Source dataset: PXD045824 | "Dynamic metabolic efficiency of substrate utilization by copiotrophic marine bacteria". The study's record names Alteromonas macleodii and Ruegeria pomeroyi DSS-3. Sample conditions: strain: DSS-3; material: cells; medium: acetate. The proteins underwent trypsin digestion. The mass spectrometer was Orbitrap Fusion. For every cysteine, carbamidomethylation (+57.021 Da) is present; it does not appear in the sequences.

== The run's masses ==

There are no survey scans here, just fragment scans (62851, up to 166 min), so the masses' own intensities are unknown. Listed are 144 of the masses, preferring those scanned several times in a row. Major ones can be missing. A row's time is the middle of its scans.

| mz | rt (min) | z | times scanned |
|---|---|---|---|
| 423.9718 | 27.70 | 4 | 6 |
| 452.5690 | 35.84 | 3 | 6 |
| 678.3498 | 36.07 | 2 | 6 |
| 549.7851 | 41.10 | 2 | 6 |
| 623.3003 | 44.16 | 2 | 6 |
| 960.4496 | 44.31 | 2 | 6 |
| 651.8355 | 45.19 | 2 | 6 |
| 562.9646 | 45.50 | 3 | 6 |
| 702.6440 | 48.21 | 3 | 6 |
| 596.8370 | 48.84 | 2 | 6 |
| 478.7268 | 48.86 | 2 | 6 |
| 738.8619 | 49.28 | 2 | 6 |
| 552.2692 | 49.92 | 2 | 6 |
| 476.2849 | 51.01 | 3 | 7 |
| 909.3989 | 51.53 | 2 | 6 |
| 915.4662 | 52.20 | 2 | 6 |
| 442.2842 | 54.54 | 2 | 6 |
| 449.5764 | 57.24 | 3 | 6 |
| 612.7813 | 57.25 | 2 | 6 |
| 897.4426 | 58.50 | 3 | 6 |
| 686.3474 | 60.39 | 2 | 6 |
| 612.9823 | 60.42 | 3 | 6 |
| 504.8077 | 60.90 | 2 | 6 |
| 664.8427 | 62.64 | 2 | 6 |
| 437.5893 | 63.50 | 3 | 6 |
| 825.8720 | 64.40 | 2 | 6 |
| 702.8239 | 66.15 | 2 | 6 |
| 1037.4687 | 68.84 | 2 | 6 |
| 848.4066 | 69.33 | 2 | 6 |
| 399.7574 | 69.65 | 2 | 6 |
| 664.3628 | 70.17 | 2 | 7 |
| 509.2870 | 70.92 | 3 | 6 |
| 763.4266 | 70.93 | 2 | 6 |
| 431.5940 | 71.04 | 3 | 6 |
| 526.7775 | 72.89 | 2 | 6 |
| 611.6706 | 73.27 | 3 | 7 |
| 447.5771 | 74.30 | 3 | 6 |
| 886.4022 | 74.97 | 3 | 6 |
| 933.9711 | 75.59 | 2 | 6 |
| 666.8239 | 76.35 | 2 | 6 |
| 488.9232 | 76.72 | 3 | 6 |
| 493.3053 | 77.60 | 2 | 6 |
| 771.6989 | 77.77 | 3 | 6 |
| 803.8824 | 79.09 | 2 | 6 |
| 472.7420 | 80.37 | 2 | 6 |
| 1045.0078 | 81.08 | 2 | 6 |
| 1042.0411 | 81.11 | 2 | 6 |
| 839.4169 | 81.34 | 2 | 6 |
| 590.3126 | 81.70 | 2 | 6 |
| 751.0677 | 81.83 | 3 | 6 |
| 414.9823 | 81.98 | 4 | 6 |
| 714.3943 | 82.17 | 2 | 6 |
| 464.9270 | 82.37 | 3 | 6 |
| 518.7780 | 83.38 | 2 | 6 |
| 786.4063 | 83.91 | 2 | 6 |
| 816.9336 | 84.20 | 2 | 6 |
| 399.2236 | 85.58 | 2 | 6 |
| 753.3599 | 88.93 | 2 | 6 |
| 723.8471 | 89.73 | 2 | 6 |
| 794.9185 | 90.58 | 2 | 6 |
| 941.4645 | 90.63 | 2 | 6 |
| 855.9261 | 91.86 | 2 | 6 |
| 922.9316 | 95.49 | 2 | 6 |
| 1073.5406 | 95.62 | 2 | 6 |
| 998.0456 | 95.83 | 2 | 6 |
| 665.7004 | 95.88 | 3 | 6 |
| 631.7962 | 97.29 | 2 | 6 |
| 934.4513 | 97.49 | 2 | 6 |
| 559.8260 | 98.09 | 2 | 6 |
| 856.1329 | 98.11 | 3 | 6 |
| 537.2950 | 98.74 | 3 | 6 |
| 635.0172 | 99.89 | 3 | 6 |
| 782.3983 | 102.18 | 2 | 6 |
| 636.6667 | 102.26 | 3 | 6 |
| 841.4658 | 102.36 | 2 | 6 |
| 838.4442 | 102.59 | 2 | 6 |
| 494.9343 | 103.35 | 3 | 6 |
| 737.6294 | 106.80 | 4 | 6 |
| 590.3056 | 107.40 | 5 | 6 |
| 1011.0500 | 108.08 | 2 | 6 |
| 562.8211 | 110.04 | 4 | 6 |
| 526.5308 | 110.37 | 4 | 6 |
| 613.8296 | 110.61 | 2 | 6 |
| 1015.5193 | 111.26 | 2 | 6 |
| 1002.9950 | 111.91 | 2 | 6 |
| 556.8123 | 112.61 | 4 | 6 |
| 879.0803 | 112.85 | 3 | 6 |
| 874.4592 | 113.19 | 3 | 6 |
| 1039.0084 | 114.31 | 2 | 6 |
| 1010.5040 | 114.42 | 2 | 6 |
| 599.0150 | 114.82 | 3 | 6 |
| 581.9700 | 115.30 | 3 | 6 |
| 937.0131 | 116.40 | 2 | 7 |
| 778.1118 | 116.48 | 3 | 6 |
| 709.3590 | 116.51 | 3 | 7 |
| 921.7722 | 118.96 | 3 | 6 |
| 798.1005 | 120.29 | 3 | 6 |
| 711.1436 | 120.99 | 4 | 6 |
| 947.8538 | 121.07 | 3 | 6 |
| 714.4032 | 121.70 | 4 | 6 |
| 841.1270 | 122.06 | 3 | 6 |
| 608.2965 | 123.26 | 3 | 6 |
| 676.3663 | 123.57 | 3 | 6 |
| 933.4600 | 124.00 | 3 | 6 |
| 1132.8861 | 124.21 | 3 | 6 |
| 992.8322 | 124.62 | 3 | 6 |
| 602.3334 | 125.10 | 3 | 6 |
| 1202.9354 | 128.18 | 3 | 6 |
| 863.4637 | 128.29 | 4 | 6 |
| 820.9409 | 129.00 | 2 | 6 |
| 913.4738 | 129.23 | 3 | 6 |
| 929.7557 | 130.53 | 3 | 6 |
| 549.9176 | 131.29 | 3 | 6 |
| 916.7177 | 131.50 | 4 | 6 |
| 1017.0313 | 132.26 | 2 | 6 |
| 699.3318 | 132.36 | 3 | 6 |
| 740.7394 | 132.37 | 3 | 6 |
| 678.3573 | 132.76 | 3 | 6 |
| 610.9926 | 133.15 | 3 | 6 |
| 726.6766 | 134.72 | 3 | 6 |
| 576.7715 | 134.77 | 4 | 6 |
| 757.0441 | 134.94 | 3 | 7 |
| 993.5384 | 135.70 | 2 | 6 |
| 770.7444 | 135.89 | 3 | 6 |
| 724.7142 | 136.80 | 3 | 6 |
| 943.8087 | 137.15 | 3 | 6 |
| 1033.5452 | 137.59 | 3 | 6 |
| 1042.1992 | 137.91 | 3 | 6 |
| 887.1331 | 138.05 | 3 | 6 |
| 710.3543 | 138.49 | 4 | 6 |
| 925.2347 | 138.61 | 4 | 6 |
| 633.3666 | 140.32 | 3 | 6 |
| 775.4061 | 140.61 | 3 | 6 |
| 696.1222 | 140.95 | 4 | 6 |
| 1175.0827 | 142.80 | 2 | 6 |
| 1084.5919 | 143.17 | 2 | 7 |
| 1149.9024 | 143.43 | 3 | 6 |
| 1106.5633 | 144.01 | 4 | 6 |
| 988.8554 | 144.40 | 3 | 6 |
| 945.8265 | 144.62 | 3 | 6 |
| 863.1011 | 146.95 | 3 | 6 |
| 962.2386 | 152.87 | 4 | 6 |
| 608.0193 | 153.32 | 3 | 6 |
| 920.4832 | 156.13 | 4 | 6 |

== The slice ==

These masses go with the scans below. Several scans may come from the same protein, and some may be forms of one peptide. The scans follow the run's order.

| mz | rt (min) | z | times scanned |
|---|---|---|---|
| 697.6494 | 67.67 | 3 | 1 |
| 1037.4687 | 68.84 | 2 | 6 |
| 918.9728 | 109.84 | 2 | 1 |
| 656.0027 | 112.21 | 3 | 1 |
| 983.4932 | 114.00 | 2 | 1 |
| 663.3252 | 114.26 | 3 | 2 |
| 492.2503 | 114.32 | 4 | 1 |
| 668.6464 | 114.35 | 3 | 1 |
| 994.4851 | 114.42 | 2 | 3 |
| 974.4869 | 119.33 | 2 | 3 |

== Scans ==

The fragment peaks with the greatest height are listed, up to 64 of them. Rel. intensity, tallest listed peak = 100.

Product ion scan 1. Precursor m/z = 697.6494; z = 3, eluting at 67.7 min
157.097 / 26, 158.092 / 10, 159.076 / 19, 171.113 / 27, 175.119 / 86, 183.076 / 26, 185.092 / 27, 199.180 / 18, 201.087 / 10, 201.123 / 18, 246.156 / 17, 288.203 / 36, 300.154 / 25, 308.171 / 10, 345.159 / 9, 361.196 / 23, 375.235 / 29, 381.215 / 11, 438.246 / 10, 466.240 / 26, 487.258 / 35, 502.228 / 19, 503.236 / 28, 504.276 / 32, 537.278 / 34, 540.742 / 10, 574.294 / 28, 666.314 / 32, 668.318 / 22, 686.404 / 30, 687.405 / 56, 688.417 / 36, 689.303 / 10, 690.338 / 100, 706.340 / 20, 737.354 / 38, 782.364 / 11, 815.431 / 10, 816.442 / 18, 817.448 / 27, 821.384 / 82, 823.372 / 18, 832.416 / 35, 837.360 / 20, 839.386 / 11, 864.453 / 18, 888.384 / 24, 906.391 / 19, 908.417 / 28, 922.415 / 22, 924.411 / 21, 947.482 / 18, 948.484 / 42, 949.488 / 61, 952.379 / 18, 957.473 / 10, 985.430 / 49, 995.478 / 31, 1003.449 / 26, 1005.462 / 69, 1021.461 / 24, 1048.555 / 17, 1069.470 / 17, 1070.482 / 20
Assignment: GSALHAMNGTEPSM(+15.99)GEESIR at M+1 (confidence 0.98)
What each peak is:
157.097 / 26 "none", 158.092 / 10 "y(1)-NH3", 159.076 / 19 "none", 171.113 / 27 "none", 175.119 / 86 "y(1)", 183.076 / 26 "none", 185.092 / 27 "none", 199.180 / 18 "none", 201.087 / 10 "none", 201.123 / 18 "none", 246.156 / 17 "none", 288.203 / 36 "y(2)", 300.154 / 25 "none", 308.171 / 10 "none", 345.159 / 9 "none", 361.196 / 23 "none", 375.235 / 29 "y(3)", 381.215 / 11 "none", 438.246 / 10 "a(5)", 466.240 / 26 "b(5)", 487.258 / 35 "none", 502.228 / 19 "y(9)-H2O++", 503.236 / 28 "none", 504.276 / 32 "y(4)", 537.278 / 34 "b(6)", 540.742 / 10 "none", 574.294 / 28 "none", 666.314 / 32 "none", 668.318 / 22 "b(7)", 686.404 / 30 "none", 687.405 / 56 "none", 688.417 / 36 "none", 689.303 / 10 "none", 690.338 / 100 "y(6)", 706.340 / 20 "none", 737.354 / 38 "none", 782.364 / 11 "b(8)", 815.431 / 10 "none", 816.442 / 18 "none", 817.448 / 27 "none", 821.384 / 82 "none", 823.372 / 18 "none", 832.416 / 35 "none", 837.360 / 20 "none", 839.386 / 11 "b(9)", 864.453 / 18 "none", 888.384 / 24 "none", 906.391 / 19 "y(8)-H2O", 908.417 / 28 "none", 922.415 / 22 "b(10)-H2O", 924.411 / 21 "y(8)", 947.482 / 18 "none", 948.484 / 42 "none", 949.488 / 61 "none", 952.379 / 18 "none", 957.473 / 10 "none", 985.430 / 49 "none", 995.478 / 31 "none", 1003.449 / 26 "y(9)-H2O", 1005.462 / 69 "none", 1021.461 / 24 "y(9)", 1048.555 / 17 "none", 1069.470 / 17 "b(11)", 1070.482 / 20 "b(11) M+1"

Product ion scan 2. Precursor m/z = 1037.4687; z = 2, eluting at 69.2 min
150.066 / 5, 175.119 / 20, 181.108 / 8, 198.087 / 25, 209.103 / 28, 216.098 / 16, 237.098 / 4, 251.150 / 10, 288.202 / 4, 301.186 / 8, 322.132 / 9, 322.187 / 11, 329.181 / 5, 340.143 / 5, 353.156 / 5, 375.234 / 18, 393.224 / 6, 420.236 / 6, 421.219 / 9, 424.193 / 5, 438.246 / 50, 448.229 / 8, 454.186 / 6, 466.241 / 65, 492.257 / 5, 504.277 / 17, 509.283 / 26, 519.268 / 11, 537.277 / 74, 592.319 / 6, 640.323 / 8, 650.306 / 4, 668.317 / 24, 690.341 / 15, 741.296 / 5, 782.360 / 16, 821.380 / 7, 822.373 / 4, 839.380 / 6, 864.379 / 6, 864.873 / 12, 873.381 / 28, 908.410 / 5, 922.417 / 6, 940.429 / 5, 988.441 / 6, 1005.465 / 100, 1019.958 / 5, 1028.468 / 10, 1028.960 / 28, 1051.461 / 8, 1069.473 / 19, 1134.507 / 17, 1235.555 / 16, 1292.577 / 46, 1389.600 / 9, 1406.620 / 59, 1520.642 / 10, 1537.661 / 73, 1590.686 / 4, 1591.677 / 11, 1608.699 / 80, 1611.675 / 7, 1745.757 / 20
Assignment: GSALHAMNGTEPSMGEESIR (confidence 0.99)
What each peak is:
150.066 / 5 "none", 175.119 / 20 "y(1)", 181.108 / 8 "int HA-CO", 198.087 / 25 "b(3)-H2O", 209.103 / 28 "int HA", 216.098 / 16 "b(3)", 237.098 / 4 "none", 251.150 / 10 "int LH", 288.202 / 4 "y(2)", 301.186 / 8 "a(4)", 322.132 / 9 "none", 322.187 / 11 "int ALH", 329.181 / 5 "b(4)", 340.143 / 5 "int HAM", 353.156 / 5 "none", 375.234 / 18 "y(3)", 393.224 / 6 "int ALHA", 420.236 / 6 "none", 421.219 / 9 "none", 424.193 / 5 "none", 438.246 / 50 "a(5)", 448.229 / 8 "b(5)-H2O", 454.186 / 6 "int HAMN", 466.241 / 65 "b(5)", 492.257 / 5 "none", 504.277 / 17 "y(4)", 509.283 / 26 "a(6)", 519.268 / 11 "b(6)-H2O", 537.277 / 74 "b(6)", 592.319 / 6 "none", 640.323 / 8 "a(7)", 650.306 / 4 "b(7)-H2O", 668.317 / 24 "b(7)", 690.341 / 15 "y(6)", 741.296 / 5 "none", 782.360 / 16 "b(8)", 821.380 / 7 "y(7)", 822.373 / 4 "none", 839.380 / 6 "b(9)", 864.379 / 6 "y(16)-H2O++", 864.873 / 12 "y(16)-NH3++", 873.381 / 28 "y(16)++", 908.410 / 5 "y(8)", 922.417 / 6 "b(10)-H2O", 940.429 / 5 "b(10)", 988.441 / 6 "y(9)-NH3", 1005.465 / 100 "y(9)", 1019.958 / 5 "none", 1028.468 / 10 "parent-H2O++", 1028.960 / 28 "parent-NH3++", 1051.461 / 8 "b(11)-H2O", 1069.473 / 19 "b(11)", 1134.507 / 17 "y(10)", 1235.555 / 16 "y(11)", 1292.577 / 46 "y(12)", 1389.600 / 9 "y(13)-NH3", 1406.620 / 59 "y(13)", 1520.642 / 10 "y(14)-NH3", 1537.661 / 73 "y(14)", 1590.686 / 4 "y(15)-H2O", 1591.677 / 11 "y(15)-NH3", 1608.699 / 80 "y(15)", 1611.675 / 7 "none", 1745.757 / 20 "y(16)"

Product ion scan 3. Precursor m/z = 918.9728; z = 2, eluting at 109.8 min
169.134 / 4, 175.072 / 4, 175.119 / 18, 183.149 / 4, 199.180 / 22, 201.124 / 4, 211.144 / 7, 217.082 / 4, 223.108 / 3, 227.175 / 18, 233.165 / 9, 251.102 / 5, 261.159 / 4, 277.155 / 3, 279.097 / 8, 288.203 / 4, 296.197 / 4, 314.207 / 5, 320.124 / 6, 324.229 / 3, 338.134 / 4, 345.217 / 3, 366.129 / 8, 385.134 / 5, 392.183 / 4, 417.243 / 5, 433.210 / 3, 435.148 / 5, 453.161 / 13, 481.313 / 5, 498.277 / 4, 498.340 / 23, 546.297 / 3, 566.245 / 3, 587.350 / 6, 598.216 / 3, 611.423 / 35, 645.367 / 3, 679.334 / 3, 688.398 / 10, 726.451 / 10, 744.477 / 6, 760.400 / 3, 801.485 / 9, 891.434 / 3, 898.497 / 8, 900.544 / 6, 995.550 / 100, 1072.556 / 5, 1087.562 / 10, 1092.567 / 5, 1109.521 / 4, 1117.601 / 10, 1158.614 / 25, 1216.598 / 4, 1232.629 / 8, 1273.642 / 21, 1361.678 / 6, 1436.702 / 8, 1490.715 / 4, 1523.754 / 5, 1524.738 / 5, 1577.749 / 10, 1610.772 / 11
Assignment: LLSSYDYPGDDIPIIR (confidence 0.99)
What each peak is:
169.134 / 4 "none", 175.072 / 4 "int SS", 175.119 / 18 "y(1)", 183.149 / 4 "int IP-CO", 199.180 / 22 "a(2)", 201.124 / 4 "int LS", 211.144 / 7 "int IP", 217.082 / 4 "none", 223.108 / 3 "int SY-CO", 227.175 / 18 "b(2)", 233.165 / 9 "none", 251.102 / 5 "int SY", 261.159 / 4 "none", 277.155 / 3 "none", 279.097 / 8 "int YD", 288.203 / 4 "y(2)", 296.197 / 4 "b(3)-H2O", 314.207 / 5 "b(3)", 320.124 / 6 "int SSY-H2O", 324.229 / 3 "int IPI", 338.134 / 4 "int SSY", 345.217 / 3 "none", 366.129 / 8 "int SYD", 385.134 / 5 "int PGDD", 392.183 / 4 "none", 417.243 / 5 "none", 433.210 / 3 "none", 435.148 / 5 "none", 453.161 / 13 "int SSYD", 481.313 / 5 "y(4)-NH3", 498.277 / 4 "y(9)++", 498.340 / 23 "y(4)", 546.297 / 3 "b(5)-H2O", 566.245 / 3 "none", 587.350 / 6 "none", 598.216 / 3 "none", 611.423 / 35 "y(5)", 645.367 / 3 "none", 679.334 / 3 "b(6)", 688.398 / 10 "none", 726.451 / 10 "y(6)", 744.477 / 6 "none", 760.400 / 3 "none", 801.485 / 9 "none", 891.434 / 3 "none", 898.497 / 8 "y(8)", 900.544 / 6 "none", 995.550 / 100 "y(9)", 1072.556 / 5 "none", 1087.562 / 10 "none", 1092.567 / 5 "none", 1109.521 / 4 "none", 1117.601 / 10 "none", 1158.614 / 25 "y(10)", 1216.598 / 4 "none", 1232.629 / 8 "none", 1273.642 / 21 "y(11)", 1361.678 / 6 "none", 1436.702 / 8 "y(12)", 1490.715 / 4 "none", 1523.754 / 5 "none", 1524.738 / 5 "none", 1577.749 / 10 "none", 1610.772 / 11 "y(14)"

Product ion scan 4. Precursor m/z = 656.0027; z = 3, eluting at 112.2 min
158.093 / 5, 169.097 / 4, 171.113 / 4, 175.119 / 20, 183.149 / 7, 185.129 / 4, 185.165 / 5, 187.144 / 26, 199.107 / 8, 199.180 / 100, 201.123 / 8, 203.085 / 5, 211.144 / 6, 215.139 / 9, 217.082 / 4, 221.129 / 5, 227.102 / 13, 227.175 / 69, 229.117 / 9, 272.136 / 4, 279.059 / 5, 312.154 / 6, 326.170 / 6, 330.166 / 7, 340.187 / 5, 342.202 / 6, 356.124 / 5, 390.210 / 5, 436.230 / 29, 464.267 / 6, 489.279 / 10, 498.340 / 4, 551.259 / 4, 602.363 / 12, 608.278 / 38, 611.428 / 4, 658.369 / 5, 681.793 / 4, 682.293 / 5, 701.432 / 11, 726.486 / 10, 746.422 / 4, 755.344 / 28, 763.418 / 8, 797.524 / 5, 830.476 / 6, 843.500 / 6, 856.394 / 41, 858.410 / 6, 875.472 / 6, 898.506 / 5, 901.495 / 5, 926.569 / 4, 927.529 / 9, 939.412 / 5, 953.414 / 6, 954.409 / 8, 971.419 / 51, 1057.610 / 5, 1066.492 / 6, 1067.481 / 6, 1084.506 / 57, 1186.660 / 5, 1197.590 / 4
Compared with scan 3, this peptide measures about 129.06 Da heavier. The peaks in common include that scan's y(1), y(4), y(5) and y(8).
Assignment: ELLSSYDYPGDDIPIIR (confidence 0.90)
What each peak is:
158.093 / 5 "y(1)-NH3", 169.097 / 4 "none", 171.113 / 4 "none", 175.119 / 20 "y(1)", 183.149 / 7 "none", 185.129 / 4 "none", 185.165 / 5 "none", 187.144 / 26 "none", 199.107 / 8 "none", 199.180 / 100 "none", 201.123 / 8 "none", 203.085 / 5 "none", 211.144 / 6 "none", 215.139 / 9 "a(2)", 217.082 / 4 "none", 221.129 / 5 "none", 227.102 / 13 "none", 227.175 / 69 "none", 229.117 / 9 "none", 272.136 / 4 "none", 279.059 / 5 "none", 312.154 / 6 "none", 326.170 / 6 "none", 330.166 / 7 "none", 340.187 / 5 "none", 342.202 / 6 "none", 356.124 / 5 "none", 390.210 / 5 "none", 436.230 / 29 "none", 464.267 / 6 "none", 489.279 / 10 "y(9)-H2O++", 498.340 / 4 "y(4)", 551.259 / 4 "none", 602.363 / 12 "none", 608.278 / 38 "none", 611.428 / 4 "y(5)", 658.369 / 5 "none", 681.793 / 4 "none", 682.293 / 5 "none", 701.432 / 11 "none", 726.486 / 10 "none", 746.422 / 4 "none", 755.344 / 28 "none", 763.418 / 8 "none", 797.524 / 5 "none", 830.476 / 6 "none", 843.500 / 6 "none", 856.394 / 41 "none", 858.410 / 6 "none", 875.472 / 6 "none", 898.506 / 5 "y(8)", 901.495 / 5 "none", 926.569 / 4 "none", 927.529 / 9 "none", 939.412 / 5 "none", 953.414 / 6 "b(8)-H2O", 954.409 / 8 "none", 971.419 / 51 "b(8)", 1057.610 / 5 "none", 1066.492 / 6 "none", 1067.481 / 6 "none", 1084.506 / 57 "none", 1186.660 / 5 "none", 1197.590 / 4 "none"

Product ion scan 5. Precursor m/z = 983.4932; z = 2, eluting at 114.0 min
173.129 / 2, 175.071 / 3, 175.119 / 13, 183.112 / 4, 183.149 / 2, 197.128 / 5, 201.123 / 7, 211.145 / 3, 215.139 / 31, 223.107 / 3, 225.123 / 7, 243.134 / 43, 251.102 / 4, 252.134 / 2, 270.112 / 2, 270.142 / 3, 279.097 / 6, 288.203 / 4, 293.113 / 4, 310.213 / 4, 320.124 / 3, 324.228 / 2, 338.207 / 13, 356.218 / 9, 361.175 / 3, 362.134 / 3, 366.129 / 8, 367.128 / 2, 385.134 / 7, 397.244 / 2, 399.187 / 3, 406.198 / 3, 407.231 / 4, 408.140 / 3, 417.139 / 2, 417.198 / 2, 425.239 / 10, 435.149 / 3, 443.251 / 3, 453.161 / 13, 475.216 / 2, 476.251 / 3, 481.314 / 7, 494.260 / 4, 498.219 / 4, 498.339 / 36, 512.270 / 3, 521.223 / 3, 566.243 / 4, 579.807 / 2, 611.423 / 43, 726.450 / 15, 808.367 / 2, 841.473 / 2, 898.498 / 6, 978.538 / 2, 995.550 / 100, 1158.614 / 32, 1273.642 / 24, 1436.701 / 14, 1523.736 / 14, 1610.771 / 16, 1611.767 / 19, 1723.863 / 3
The same neutral mass as scan 4, in a different charge state, but 2 min later. Recurring here: scan 4's y(1), y(4), y(5) and y(8).
Assignment: ELLSSYDYPGDDIPIIR (confidence 0.99)
What each peak is:
173.129 / 2 "int LS-CO", 175.071 / 3 "int SS", 175.119 / 13 "y(1)", 183.112 / 4 "int LS-H2O", 183.149 / 2 "int IP-CO", 197.128 / 5 "none", 201.123 / 7 "int LS", 211.145 / 3 "int IP", 215.139 / 31 "a(2)", 223.107 / 3 "int SY-CO", 225.123 / 7 "b(2)-H2O", 243.134 / 43 "b(2)", 251.102 / 4 "int SY", 252.134 / 2 "none", 270.112 / 2 "none", 270.142 / 3 "none", 279.097 / 6 "int YD", 288.203 / 4 "y(2)", 293.113 / 4 "none", 310.213 / 4 "none", 320.124 / 3 "none", 324.228 / 2 "int IPI", 338.207 / 13 "b(3)-H2O", 356.218 / 9 "b(3)", 361.175 / 3 "none", 362.134 / 3 "none", 366.129 / 8 "int SYD", 367.128 / 2 "none", 385.134 / 7 "int PGDD", 397.244 / 2 "none", 399.187 / 3 "none", 406.198 / 3 "none", 407.231 / 4 "none", 408.140 / 3 "none", 417.139 / 2 "none", 417.198 / 2 "none", 425.239 / 10 "b(4)-H2O", 435.149 / 3 "none", 443.251 / 3 "b(4)", 453.161 / 13 "int SSYD", 475.216 / 2 "none", 476.251 / 3 "none", 481.314 / 7 "y(4)-NH3", 494.260 / 4 "none", 498.219 / 4 "int PGDDI", 498.339 / 36 "y(4)", 512.270 / 3 "b(5)-H2O", 521.223 / 3 "none", 566.243 / 4 "none", 579.807 / 2 "y(10)++", 611.423 / 43 "y(5)", 726.450 / 15 "y(6)", 808.367 / 2 "b(7)", 841.473 / 2 "y(7)", 898.498 / 6 "y(8)", 978.538 / 2 "none", 995.550 / 100 "y(9)", 1158.614 / 32 "y(10)", 1273.642 / 24 "y(11)", 1436.701 / 14 "y(12)", 1523.736 / 14 "y(13)", 1610.771 / 16 "y(14)", 1611.767 / 19 "y(14) M+1", 1723.863 / 3 "y(15)"

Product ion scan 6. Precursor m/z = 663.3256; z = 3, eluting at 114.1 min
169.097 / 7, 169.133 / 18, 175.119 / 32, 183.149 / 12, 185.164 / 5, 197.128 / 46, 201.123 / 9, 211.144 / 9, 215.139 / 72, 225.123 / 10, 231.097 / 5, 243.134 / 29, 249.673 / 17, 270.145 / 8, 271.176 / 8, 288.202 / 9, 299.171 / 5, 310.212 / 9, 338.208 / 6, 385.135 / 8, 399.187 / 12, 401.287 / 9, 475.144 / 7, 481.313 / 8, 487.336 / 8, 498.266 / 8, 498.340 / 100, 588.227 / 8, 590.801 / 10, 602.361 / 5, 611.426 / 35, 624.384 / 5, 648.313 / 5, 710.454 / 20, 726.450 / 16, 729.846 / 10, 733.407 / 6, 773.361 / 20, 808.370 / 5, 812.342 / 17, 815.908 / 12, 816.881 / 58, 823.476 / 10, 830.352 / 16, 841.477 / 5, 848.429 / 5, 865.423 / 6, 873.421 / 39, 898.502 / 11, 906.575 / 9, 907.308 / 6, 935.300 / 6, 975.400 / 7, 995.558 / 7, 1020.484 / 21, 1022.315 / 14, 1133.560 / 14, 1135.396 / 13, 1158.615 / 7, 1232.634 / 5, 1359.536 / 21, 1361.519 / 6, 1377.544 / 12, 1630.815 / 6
Relative to scan 4, this peptide measures about 21.97 Da heavier. Shared peaks include scan 4's y(1), y(4), y(5) and y(8).
Assignment: ELLSSYDYPGDDIPIIR plus a sodium ion in place of a proton (+21.982 Da), site not determined (confidence 0.90)
What each peak is:
169.097 / 7 "none", 169.133 / 18 "none", 175.119 / 32 "y(1)", 183.149 / 12 "int IP-CO", 185.164 / 5 "none", 197.128 / 46 "none", 201.123 / 9 "int LS", 211.144 / 9 "int IP", 215.139 / 72 "a(2)", 225.123 / 10 "b(2)-H2O", 231.097 / 5 "none", 243.134 / 29 "b(2)", 249.673 / 17 "y(4)++", 270.145 / 8 "none", 271.176 / 8 "y(2)-NH3", 288.202 / 9 "y(2)", 299.171 / 5 "none", 310.212 / 9 "none", 338.208 / 6 "b(3)-H2O", 385.135 / 8 "int PGDD", 399.187 / 12 "none", 401.287 / 9 "y(3)", 475.144 / 7 "int SSYD(+21.98)", 481.313 / 8 "y(4)-NH3", 487.336 / 8 "none", 498.266 / 8 "none", 498.340 / 100 "y(4)", 588.227 / 8 "none", 590.801 / 10 "none", 602.361 / 5 "none", 611.426 / 35 "y(5)", 624.384 / 5 "none", 648.313 / 5 "y(11)++", 710.454 / 20 "none", 726.450 / 16 "y(6)", 729.846 / 10 "y(12)++", 733.407 / 6 "none", 773.361 / 20 "y(13)++", 808.370 / 5 "y(14)-NH3++", 812.342 / 17 "b(7)-H2O", 815.908 / 12 "none", 816.881 / 58 "y(14)++", 823.476 / 10 "none", 830.352 / 16 "b(7)", 841.477 / 5 "y(7)", 848.429 / 5 "none", 865.423 / 6 "none", 873.421 / 39 "y(15)++", 898.502 / 11 "y(8)", 906.575 / 9 "none", 907.308 / 6 "none", 935.300 / 6 "none", 975.400 / 7 "b(8)-H2O", 995.558 / 7 "y(9)", 1020.484 / 21 "none", 1022.315 / 14 "none", 1133.560 / 14 "none", 1135.396 / 13 "none", 1158.615 / 7 "y(10)", 1232.634 / 5 "none", 1359.536 / 21 "b(12)-H2O", 1361.519 / 6 "none", 1377.544 / 12 "b(12)", 1630.815 / 6 "none"

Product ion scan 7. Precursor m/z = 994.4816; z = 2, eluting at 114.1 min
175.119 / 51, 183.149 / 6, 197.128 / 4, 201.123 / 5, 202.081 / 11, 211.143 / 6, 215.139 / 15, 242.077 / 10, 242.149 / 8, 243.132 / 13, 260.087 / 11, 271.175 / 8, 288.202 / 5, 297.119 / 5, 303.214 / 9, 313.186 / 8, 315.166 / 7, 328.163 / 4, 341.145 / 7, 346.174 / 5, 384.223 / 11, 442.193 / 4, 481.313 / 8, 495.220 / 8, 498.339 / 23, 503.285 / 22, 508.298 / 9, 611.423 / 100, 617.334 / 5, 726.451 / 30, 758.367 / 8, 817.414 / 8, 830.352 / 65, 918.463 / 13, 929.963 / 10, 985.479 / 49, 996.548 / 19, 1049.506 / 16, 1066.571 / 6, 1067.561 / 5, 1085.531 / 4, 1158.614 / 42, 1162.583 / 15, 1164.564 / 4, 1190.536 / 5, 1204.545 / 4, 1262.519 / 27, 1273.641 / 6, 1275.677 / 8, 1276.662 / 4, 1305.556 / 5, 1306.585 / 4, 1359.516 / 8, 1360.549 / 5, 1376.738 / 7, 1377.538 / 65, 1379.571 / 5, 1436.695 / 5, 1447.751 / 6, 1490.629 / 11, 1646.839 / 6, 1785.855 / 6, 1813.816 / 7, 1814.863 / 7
Same neutral mass and time as scan 6, whose b(2), b(7), b(12), y(2), y(4), y(5), y(6) and y(10) recur. So it is probably the same peptide, although on its own this scan gives no match.
Assignment: no peptide assigned

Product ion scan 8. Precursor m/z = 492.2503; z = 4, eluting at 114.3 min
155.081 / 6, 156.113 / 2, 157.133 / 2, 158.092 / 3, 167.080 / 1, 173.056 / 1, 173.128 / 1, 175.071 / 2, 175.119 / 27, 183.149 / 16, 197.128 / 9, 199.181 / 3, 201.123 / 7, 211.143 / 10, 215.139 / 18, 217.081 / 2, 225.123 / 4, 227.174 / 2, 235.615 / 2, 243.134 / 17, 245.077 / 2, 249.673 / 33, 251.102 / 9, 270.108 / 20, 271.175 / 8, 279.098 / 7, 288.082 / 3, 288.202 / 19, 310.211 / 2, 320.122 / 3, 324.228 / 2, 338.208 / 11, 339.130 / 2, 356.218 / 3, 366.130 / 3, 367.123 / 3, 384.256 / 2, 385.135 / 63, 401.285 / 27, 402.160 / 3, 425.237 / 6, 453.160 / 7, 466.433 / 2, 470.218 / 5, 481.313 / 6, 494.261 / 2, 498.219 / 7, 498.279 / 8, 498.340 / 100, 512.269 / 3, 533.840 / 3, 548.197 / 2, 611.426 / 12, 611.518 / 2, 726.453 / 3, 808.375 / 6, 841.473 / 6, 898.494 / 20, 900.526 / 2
Same neutral mass as scan 5, in a different charge state and at about the same time. Shared peaks include that scan's b(7), y(1), y(2), y(4), y(5), y(6), y(7) and y(8).
Assignment: ELLSSYDYPGDDIPIIR (confidence 0.99)
What each peak is:
155.081 / 6 "int PG", 156.113 / 2 "none", 157.133 / 2 "none", 158.092 / 3 "y(1)-NH3", 167.080 / 1 "none", 173.056 / 1 "int GD", 173.128 / 1 "int LS-CO", 175.071 / 2 "int SS", 175.119 / 27 "y(1)", 183.149 / 16 "int IP-CO", 197.128 / 9 "none", 199.181 / 3 "int LL-CO", 201.123 / 7 "int LS", 211.143 / 10 "int IP", 215.139 / 18 "a(2)", 217.081 / 2 "none", 225.123 / 4 "b(2)-H2O", 227.174 / 2 "int LL", 235.615 / 2 "none", 243.134 / 17 "b(2)", 245.077 / 2 "none", 249.673 / 33 "y(4)++", 251.102 / 9 "int SY", 270.108 / 20 "int PGD", 271.175 / 8 "y(2)-NH3", 279.098 / 7 "int YD", 288.082 / 3 "int GDD", 288.202 / 19 "y(2)", 310.211 / 2 "none", 320.122 / 3 "none", 324.228 / 2 "int IPI", 338.208 / 11 "b(3)-H2O", 339.130 / 2 "none", 356.218 / 3 "b(3)", 366.130 / 3 "int SYD", 367.123 / 3 "none", 384.256 / 2 "y(3)-NH3", 385.135 / 63 "int PGDD", 401.285 / 27 "y(3)", 402.160 / 3 "none", 425.237 / 6 "b(4)-H2O", 453.160 / 7 "int SSYD", 466.433 / 2 "none", 470.218 / 5 "none", 481.313 / 6 "y(4)-NH3", 494.261 / 2 "none", 498.219 / 7 "int PGDDI", 498.279 / 8 "y(9)++", 498.340 / 100 "y(4)", 512.269 / 3 "b(5)-H2O", 533.840 / 3 "none", 548.197 / 2 "none", 611.426 / 12 "y(5)", 611.518 / 2 "none", 726.453 / 3 "y(6)", 808.375 / 6 "b(7)", 841.473 / 6 "y(7)", 898.494 / 20 "y(8)", 900.526 / 2 "none"

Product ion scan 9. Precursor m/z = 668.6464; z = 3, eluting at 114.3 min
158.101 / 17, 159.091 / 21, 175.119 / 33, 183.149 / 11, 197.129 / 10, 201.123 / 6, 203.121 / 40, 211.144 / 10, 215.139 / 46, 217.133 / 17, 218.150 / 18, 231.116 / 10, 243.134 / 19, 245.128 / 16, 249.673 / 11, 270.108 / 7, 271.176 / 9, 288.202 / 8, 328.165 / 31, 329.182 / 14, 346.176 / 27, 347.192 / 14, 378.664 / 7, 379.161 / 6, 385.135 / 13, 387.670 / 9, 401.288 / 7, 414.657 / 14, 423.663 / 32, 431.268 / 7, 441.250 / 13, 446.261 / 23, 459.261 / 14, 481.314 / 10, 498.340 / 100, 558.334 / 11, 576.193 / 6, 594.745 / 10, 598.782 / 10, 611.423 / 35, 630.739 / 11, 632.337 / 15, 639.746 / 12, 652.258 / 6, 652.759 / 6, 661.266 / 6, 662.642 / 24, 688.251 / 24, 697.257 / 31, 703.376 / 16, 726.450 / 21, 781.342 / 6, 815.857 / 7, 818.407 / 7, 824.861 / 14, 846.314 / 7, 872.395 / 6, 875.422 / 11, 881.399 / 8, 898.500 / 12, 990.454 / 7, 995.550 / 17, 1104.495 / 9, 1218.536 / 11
Against scan 4, the neutral mass is about 37.93 Da heavier. The peaks in common include scan 4's y(1), y(4), y(5) and y(8).
Assignment: ELLSSYDYPGDDIPIIR and a calcium ion in place of two protons (+37.947 Da), position not fixed by the fragments (confidence 0.90)
What each peak is:
158.101 / 17 "none", 159.091 / 21 "none", 175.119 / 33 "y(1)", 183.149 / 11 "none", 197.129 / 10 "none", 201.123 / 6 "none", 203.121 / 40 "none", 211.144 / 10 "none", 215.139 / 46 "a(2)", 217.133 / 17 "none", 218.150 / 18 "none", 231.116 / 10 "none", 243.134 / 19 "b(2)", 245.128 / 16 "none", 249.673 / 11 "y(4)++", 270.108 / 7 "int PGD", 271.176 / 9 "y(2)-NH3", 288.202 / 8 "y(2)", 328.165 / 31 "none", 329.182 / 14 "none", 346.176 / 27 "none", 347.192 / 14 "none", 378.664 / 7 "none", 379.161 / 6 "none", 385.135 / 13 "int PGDD", 387.670 / 9 "none", 401.288 / 7 "y(3)", 414.657 / 14 "none", 423.663 / 32 "none", 431.268 / 7 "none", 441.250 / 13 "none", 446.261 / 23 "none", 459.261 / 14 "none", 481.314 / 10 "y(4)-NH3", 498.340 / 100 "y(4)", 558.334 / 11 "none", 576.193 / 6 "none", 594.745 / 10 "none", 598.782 / 10 "none", 611.423 / 35 "y(5)", 630.739 / 11 "none", 632.337 / 15 "none", 639.746 / 12 "none", 652.258 / 6 "none", 652.759 / 6 "none", 661.266 / 6 "none", 662.642 / 24 "parent-H2O+++", 688.251 / 24 "none", 697.257 / 31 "none", 703.376 / 16 "none", 726.450 / 21 "y(6)", 781.342 / 6 "y(13)++", 815.857 / 7 "y(14)-H2O++", 818.407 / 7 "none", 824.861 / 14 "y(14)++", 846.314 / 7 "b(7)", 872.395 / 6 "y(15)-H2O++", 875.422 / 11 "none", 881.399 / 8 "y(15)++", 898.500 / 12 "y(8)", 990.454 / 7 "none", 995.550 / 17 "y(9)", 1104.495 / 9 "none", 1218.536 / 11 "none"

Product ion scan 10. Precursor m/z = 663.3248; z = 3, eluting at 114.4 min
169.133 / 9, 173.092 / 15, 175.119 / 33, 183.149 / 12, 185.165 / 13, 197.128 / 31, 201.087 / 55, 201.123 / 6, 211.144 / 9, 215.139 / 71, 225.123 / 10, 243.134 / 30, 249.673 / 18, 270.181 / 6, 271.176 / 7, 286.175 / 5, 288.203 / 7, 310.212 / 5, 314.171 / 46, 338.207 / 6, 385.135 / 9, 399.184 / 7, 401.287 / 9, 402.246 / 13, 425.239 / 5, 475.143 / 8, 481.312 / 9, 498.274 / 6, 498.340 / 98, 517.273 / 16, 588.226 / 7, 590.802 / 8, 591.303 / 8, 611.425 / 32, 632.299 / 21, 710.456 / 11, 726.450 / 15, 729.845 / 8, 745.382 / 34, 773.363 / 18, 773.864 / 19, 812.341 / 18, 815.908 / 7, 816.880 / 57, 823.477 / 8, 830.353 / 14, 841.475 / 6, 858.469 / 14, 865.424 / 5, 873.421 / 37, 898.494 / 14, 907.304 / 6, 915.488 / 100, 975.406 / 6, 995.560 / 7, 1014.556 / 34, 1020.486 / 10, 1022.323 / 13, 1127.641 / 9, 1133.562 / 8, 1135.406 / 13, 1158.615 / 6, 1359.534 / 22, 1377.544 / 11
Same precursor as scan 6 and at about the same time. Shared peaks include scan 6's y(6), y(7), y(8), y(10), y(12)++, y(13)++, y(14)++ and y(15)++.
Assignment: ELLSSYDYPGDDIPIIR plus a sodium ion in place of a proton (+21.982 Da), site not determined (confidence 0.90)
What each peak is:
169.133 / 9 "none", 173.092 / 15 "none", 175.119 / 33 "y(1)", 183.149 / 12 "int IP-CO", 185.165 / 13 "none", 197.128 / 31 "none", 201.087 / 55 "none", 201.123 / 6 "int LS", 211.144 / 9 "int IP", 215.139 / 71 "a(2)", 225.123 / 10 "b(2)-H2O", 243.134 / 30 "b(2)", 249.673 / 18 "y(4)++", 270.181 / 6 "none", 271.176 / 7 "y(2)-NH3", 286.175 / 5 "none", 288.203 / 7 "y(2)", 310.212 / 5 "none", 314.171 / 46 "none", 338.207 / 6 "b(3)-H2O", 385.135 / 9 "int PGDD", 399.184 / 7 "none", 401.287 / 9 "y(3)", 402.246 / 13 "none", 425.239 / 5 "b(4)-H2O", 475.143 / 8 "int SSYD(+21.98)", 481.312 / 9 "y(4)-NH3", 498.274 / 6 "y(9)++", 498.340 / 98 "y(4)", 517.273 / 16 "none", 588.226 / 7 "none", 590.802 / 8 "none", 591.303 / 8 "none", 611.425 / 32 "y(5)", 632.299 / 21 "none", 710.456 / 11 "none", 726.450 / 15 "y(6)", 729.845 / 8 "y(12)++", 745.382 / 34 "none", 773.363 / 18 "y(13)++", 773.864 / 19 "y(13)++ M+1", 812.341 / 18 "b(7)-H2O", 815.908 / 7 "none", 816.880 / 57 "y(14)++", 823.477 / 8 "none", 830.353 / 14 "b(7)", 841.475 / 6 "y(7)", 858.469 / 14 "none", 865.424 / 5 "none", 873.421 / 37 "y(15)++", 898.494 / 14 "y(8)", 907.304 / 6 "none", 915.488 / 100 "none", 975.406 / 6 "b(8)-H2O", 995.560 / 7 "none", 1014.556 / 34 "none", 1020.486 / 10 "none", 1022.323 / 13 "none", 1127.641 / 9 "none", 1133.562 / 8 "none", 1135.406 / 13 "none", 1158.615 / 6 "y(10)", 1359.534 / 22 "b(12)-H2O", 1377.544 / 11 "b(12)"

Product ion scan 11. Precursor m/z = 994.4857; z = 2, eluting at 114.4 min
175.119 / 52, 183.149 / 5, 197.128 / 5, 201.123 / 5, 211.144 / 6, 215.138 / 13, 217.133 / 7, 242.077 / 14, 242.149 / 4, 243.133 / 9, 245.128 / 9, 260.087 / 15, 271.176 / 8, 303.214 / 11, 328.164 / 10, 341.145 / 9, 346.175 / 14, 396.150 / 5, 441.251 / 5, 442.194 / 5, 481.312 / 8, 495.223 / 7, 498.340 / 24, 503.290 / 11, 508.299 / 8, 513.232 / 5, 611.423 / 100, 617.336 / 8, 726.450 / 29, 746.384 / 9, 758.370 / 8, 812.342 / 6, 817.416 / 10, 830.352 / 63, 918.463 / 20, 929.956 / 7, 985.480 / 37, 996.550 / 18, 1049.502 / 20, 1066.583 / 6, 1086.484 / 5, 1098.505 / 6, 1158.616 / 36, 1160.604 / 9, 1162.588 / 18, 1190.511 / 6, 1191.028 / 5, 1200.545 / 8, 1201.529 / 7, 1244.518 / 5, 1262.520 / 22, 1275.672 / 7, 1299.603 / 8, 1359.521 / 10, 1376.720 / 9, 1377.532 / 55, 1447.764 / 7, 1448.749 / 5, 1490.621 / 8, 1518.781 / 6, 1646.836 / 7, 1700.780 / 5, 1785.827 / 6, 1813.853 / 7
Same neutral mass as scan 6, in a different charge state and at about the same time. Recurring here: that scan's b(2), b(7), b(12), y(1), y(4), y(5), y(6) and y(10).
Assignment: ELLSSYDYPGDDIPIIR with a sodium ion in place of a proton (+21.982 Da) (unlocalised) (confidence 0.90)
What each peak is:
175.119 / 52 "y(1)", 183.149 / 5 "int IP-CO", 197.128 / 5 "none", 201.123 / 5 "int LS", 211.144 / 6 "int IP", 215.138 / 13 "a(2)", 217.133 / 7 "none", 242.077 / 14 "none", 242.149 / 4 "none", 243.133 / 9 "b(2)", 245.128 / 9 "none", 260.087 / 15 "none", 271.176 / 8 "y(2)-NH3", 303.214 / 11 "none", 328.164 / 10 "none", 341.145 / 9 "none", 346.175 / 14 "none", 396.150 / 5 "none", 441.251 / 5 "none", 442.194 / 5 "none", 481.312 / 8 "y(4)-NH3", 495.223 / 7 "none", 498.340 / 24 "y(4)", 503.290 / 11 "none", 508.299 / 8 "none", 513.232 / 5 "none", 611.423 / 100 "y(5)", 617.336 / 8 "none", 726.450 / 29 "y(6)", 746.384 / 9 "none", 758.370 / 8 "none", 812.342 / 6 "b(7)-H2O", 817.416 / 10 "none", 830.352 / 63 "b(7)", 918.463 / 20 "none", 929.956 / 7 "y(16)++", 985.480 / 37 "parent-H2O++", 996.550 / 18 "none", 1049.502 / 20 "none", 1066.583 / 6 "none", 1086.484 / 5 "none", 1098.505 / 6 "none", 1158.616 / 36 "y(10)", 1160.604 / 9 "none", 1162.588 / 18 "none", 1190.511 / 6 "none", 1191.028 / 5 "none", 1200.545 / 8 "none", 1201.529 / 7 "none", 1244.518 / 5 "b(11)-H2O", 1262.520 / 22 "b(11)", 1275.672 / 7 "none", 1299.603 / 8 "none", 1359.521 / 10 "b(12)-H2O", 1376.720 / 9 "none", 1377.532 / 55 "b(12)", 1447.764 / 7 "none", 1448.749 / 5 "none", 1490.621 / 8 "b(13)", 1518.781 / 6 "none", 1646.836 / 7 "none", 1700.780 / 5 "b(15)", 1785.827 / 6 "none", 1813.853 / 7 "b(16)"

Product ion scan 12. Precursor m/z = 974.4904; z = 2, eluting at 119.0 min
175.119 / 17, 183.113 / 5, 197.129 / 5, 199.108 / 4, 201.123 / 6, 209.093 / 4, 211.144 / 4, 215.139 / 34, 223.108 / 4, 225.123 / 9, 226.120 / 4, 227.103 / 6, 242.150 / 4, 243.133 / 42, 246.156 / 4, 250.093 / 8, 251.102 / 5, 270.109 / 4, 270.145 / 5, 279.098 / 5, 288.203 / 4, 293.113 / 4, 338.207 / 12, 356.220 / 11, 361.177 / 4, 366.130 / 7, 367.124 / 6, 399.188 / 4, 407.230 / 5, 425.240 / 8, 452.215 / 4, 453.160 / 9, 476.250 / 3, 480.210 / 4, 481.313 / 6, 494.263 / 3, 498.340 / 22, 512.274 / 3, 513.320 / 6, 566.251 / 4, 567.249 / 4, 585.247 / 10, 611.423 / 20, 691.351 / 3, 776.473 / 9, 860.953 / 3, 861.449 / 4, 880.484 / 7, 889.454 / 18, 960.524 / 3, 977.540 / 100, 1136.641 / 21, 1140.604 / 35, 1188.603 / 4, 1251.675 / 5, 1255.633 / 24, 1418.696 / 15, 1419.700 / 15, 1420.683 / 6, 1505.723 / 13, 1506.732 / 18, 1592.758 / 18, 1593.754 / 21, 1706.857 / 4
Assignment: ELLSSYDYPGD(-18.01)DIPIIR (confidence 0.45) / ELLSSYDYPGDD(-18.01)IPIIR (confidence 0.45)
These differ only in where the modification sits.
What each peak is, assuming the first:
175.119 / 17 "y(1)", 183.113 / 5 "int LS-H2O", 197.129 / 5 "none", 199.108 / 4 "none", 201.123 / 6 "int LS", 209.093 / 4 "none", 211.144 / 4 "int IP", 215.139 / 34 "a(2)", 223.108 / 4 "int SY-CO", 225.123 / 9 "b(2)-H2O", 226.120 / 4 "none", 227.103 / 6 "none", 242.150 / 4 "none", 243.133 / 42 "b(2)", 246.156 / 4 "none", 250.093 / 8 "none", 251.102 / 5 "int SY", 270.109 / 4 "none", 270.145 / 5 "none", 279.098 / 5 "int YD", 288.203 / 4 "y(2)", 293.113 / 4 "none", 338.207 / 12 "b(3)-H2O", 356.220 / 11 "b(3)", 361.177 / 4 "none", 366.130 / 7 "int SYD", 367.124 / 6 "int PGD(-18.01)D", 399.188 / 4 "none", 407.230 / 5 "none", 425.240 / 8 "b(4)-H2O", 452.215 / 4 "none", 453.160 / 9 "int SSYD", 476.250 / 3 "none", 480.210 / 4 "int PGD(-18.01)DI", 481.313 / 6 "y(4)-NH3", 494.263 / 3 "none", 498.340 / 22 "y(4)", 512.274 / 3 "b(5)-H2O", 513.320 / 6 "none", 566.251 / 4 "none", 567.249 / 4 "none", 585.247 / 10 "none", 611.423 / 20 "y(5)", 691.351 / 3 "none", 776.473 / 9 "none", 860.953 / 3 "none", 861.449 / 4 "none", 880.484 / 7 "y(8)", 889.454 / 18 "none", 960.524 / 3 "y(9)-NH3", 977.540 / 100 "y(9)", 1136.641 / 21 "none", 1140.604 / 35 "y(10)", 1188.603 / 4 "none", 1251.675 / 5 "none", 1255.633 / 24 "y(11)", 1418.696 / 15 "y(12)", 1419.700 / 15 "y(12) M+1", 1420.683 / 6 "none", 1505.723 / 13 "y(13)", 1506.732 / 18 "y(13) M+1", 1592.758 / 18 "y(14)", 1593.754 / 21 "y(14) M+1", 1706.857 / 4 "none"

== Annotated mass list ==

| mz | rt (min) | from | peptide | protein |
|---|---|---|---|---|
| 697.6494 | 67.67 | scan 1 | GSALHAMNGTEPSM(+15.99)GEESIR at M+1 | tuf1 |
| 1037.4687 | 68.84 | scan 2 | GSALHAMNGTEPSMGEESIR | tuf1 |
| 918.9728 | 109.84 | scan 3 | LLSSYDYPGDDIPIIR | tuf1 |
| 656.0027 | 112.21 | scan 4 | ELLSSYDYPGDDIPIIR | tuf1 |
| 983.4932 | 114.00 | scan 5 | ELLSSYDYPGDDIPIIR | tuf1 |
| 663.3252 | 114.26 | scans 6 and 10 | ELLSSYDYPGDDIPIIR and a sodium ion in place of a proton (+21.982 Da), position not fixed by the fragments | tuf1 |
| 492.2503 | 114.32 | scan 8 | ELLSSYDYPGDDIPIIR | tuf1 |
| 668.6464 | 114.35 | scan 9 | ELLSSYDYPGDDIPIIR plus a calcium ion in place of two protons (+37.947 Da), site not determined | tuf1 |
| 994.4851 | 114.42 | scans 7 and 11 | ELLSSYDYPGDDIPIIR with a sodium ion in place of a proton (+21.982 Da); the site is not settled | tuf1 |
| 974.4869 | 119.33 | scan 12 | ELLSSYDYPGD(-18.01)DIPIIR (site uncertain) | tuf1 |

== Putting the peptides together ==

- Scans 1, 2, 3, 4, 5, 6, 8, 9, 10, 11 and 12: 3 peptides of Elongation factor Tu (tuf1, Q5LMR5). These scans cover residues 151-187 of its 391 residues.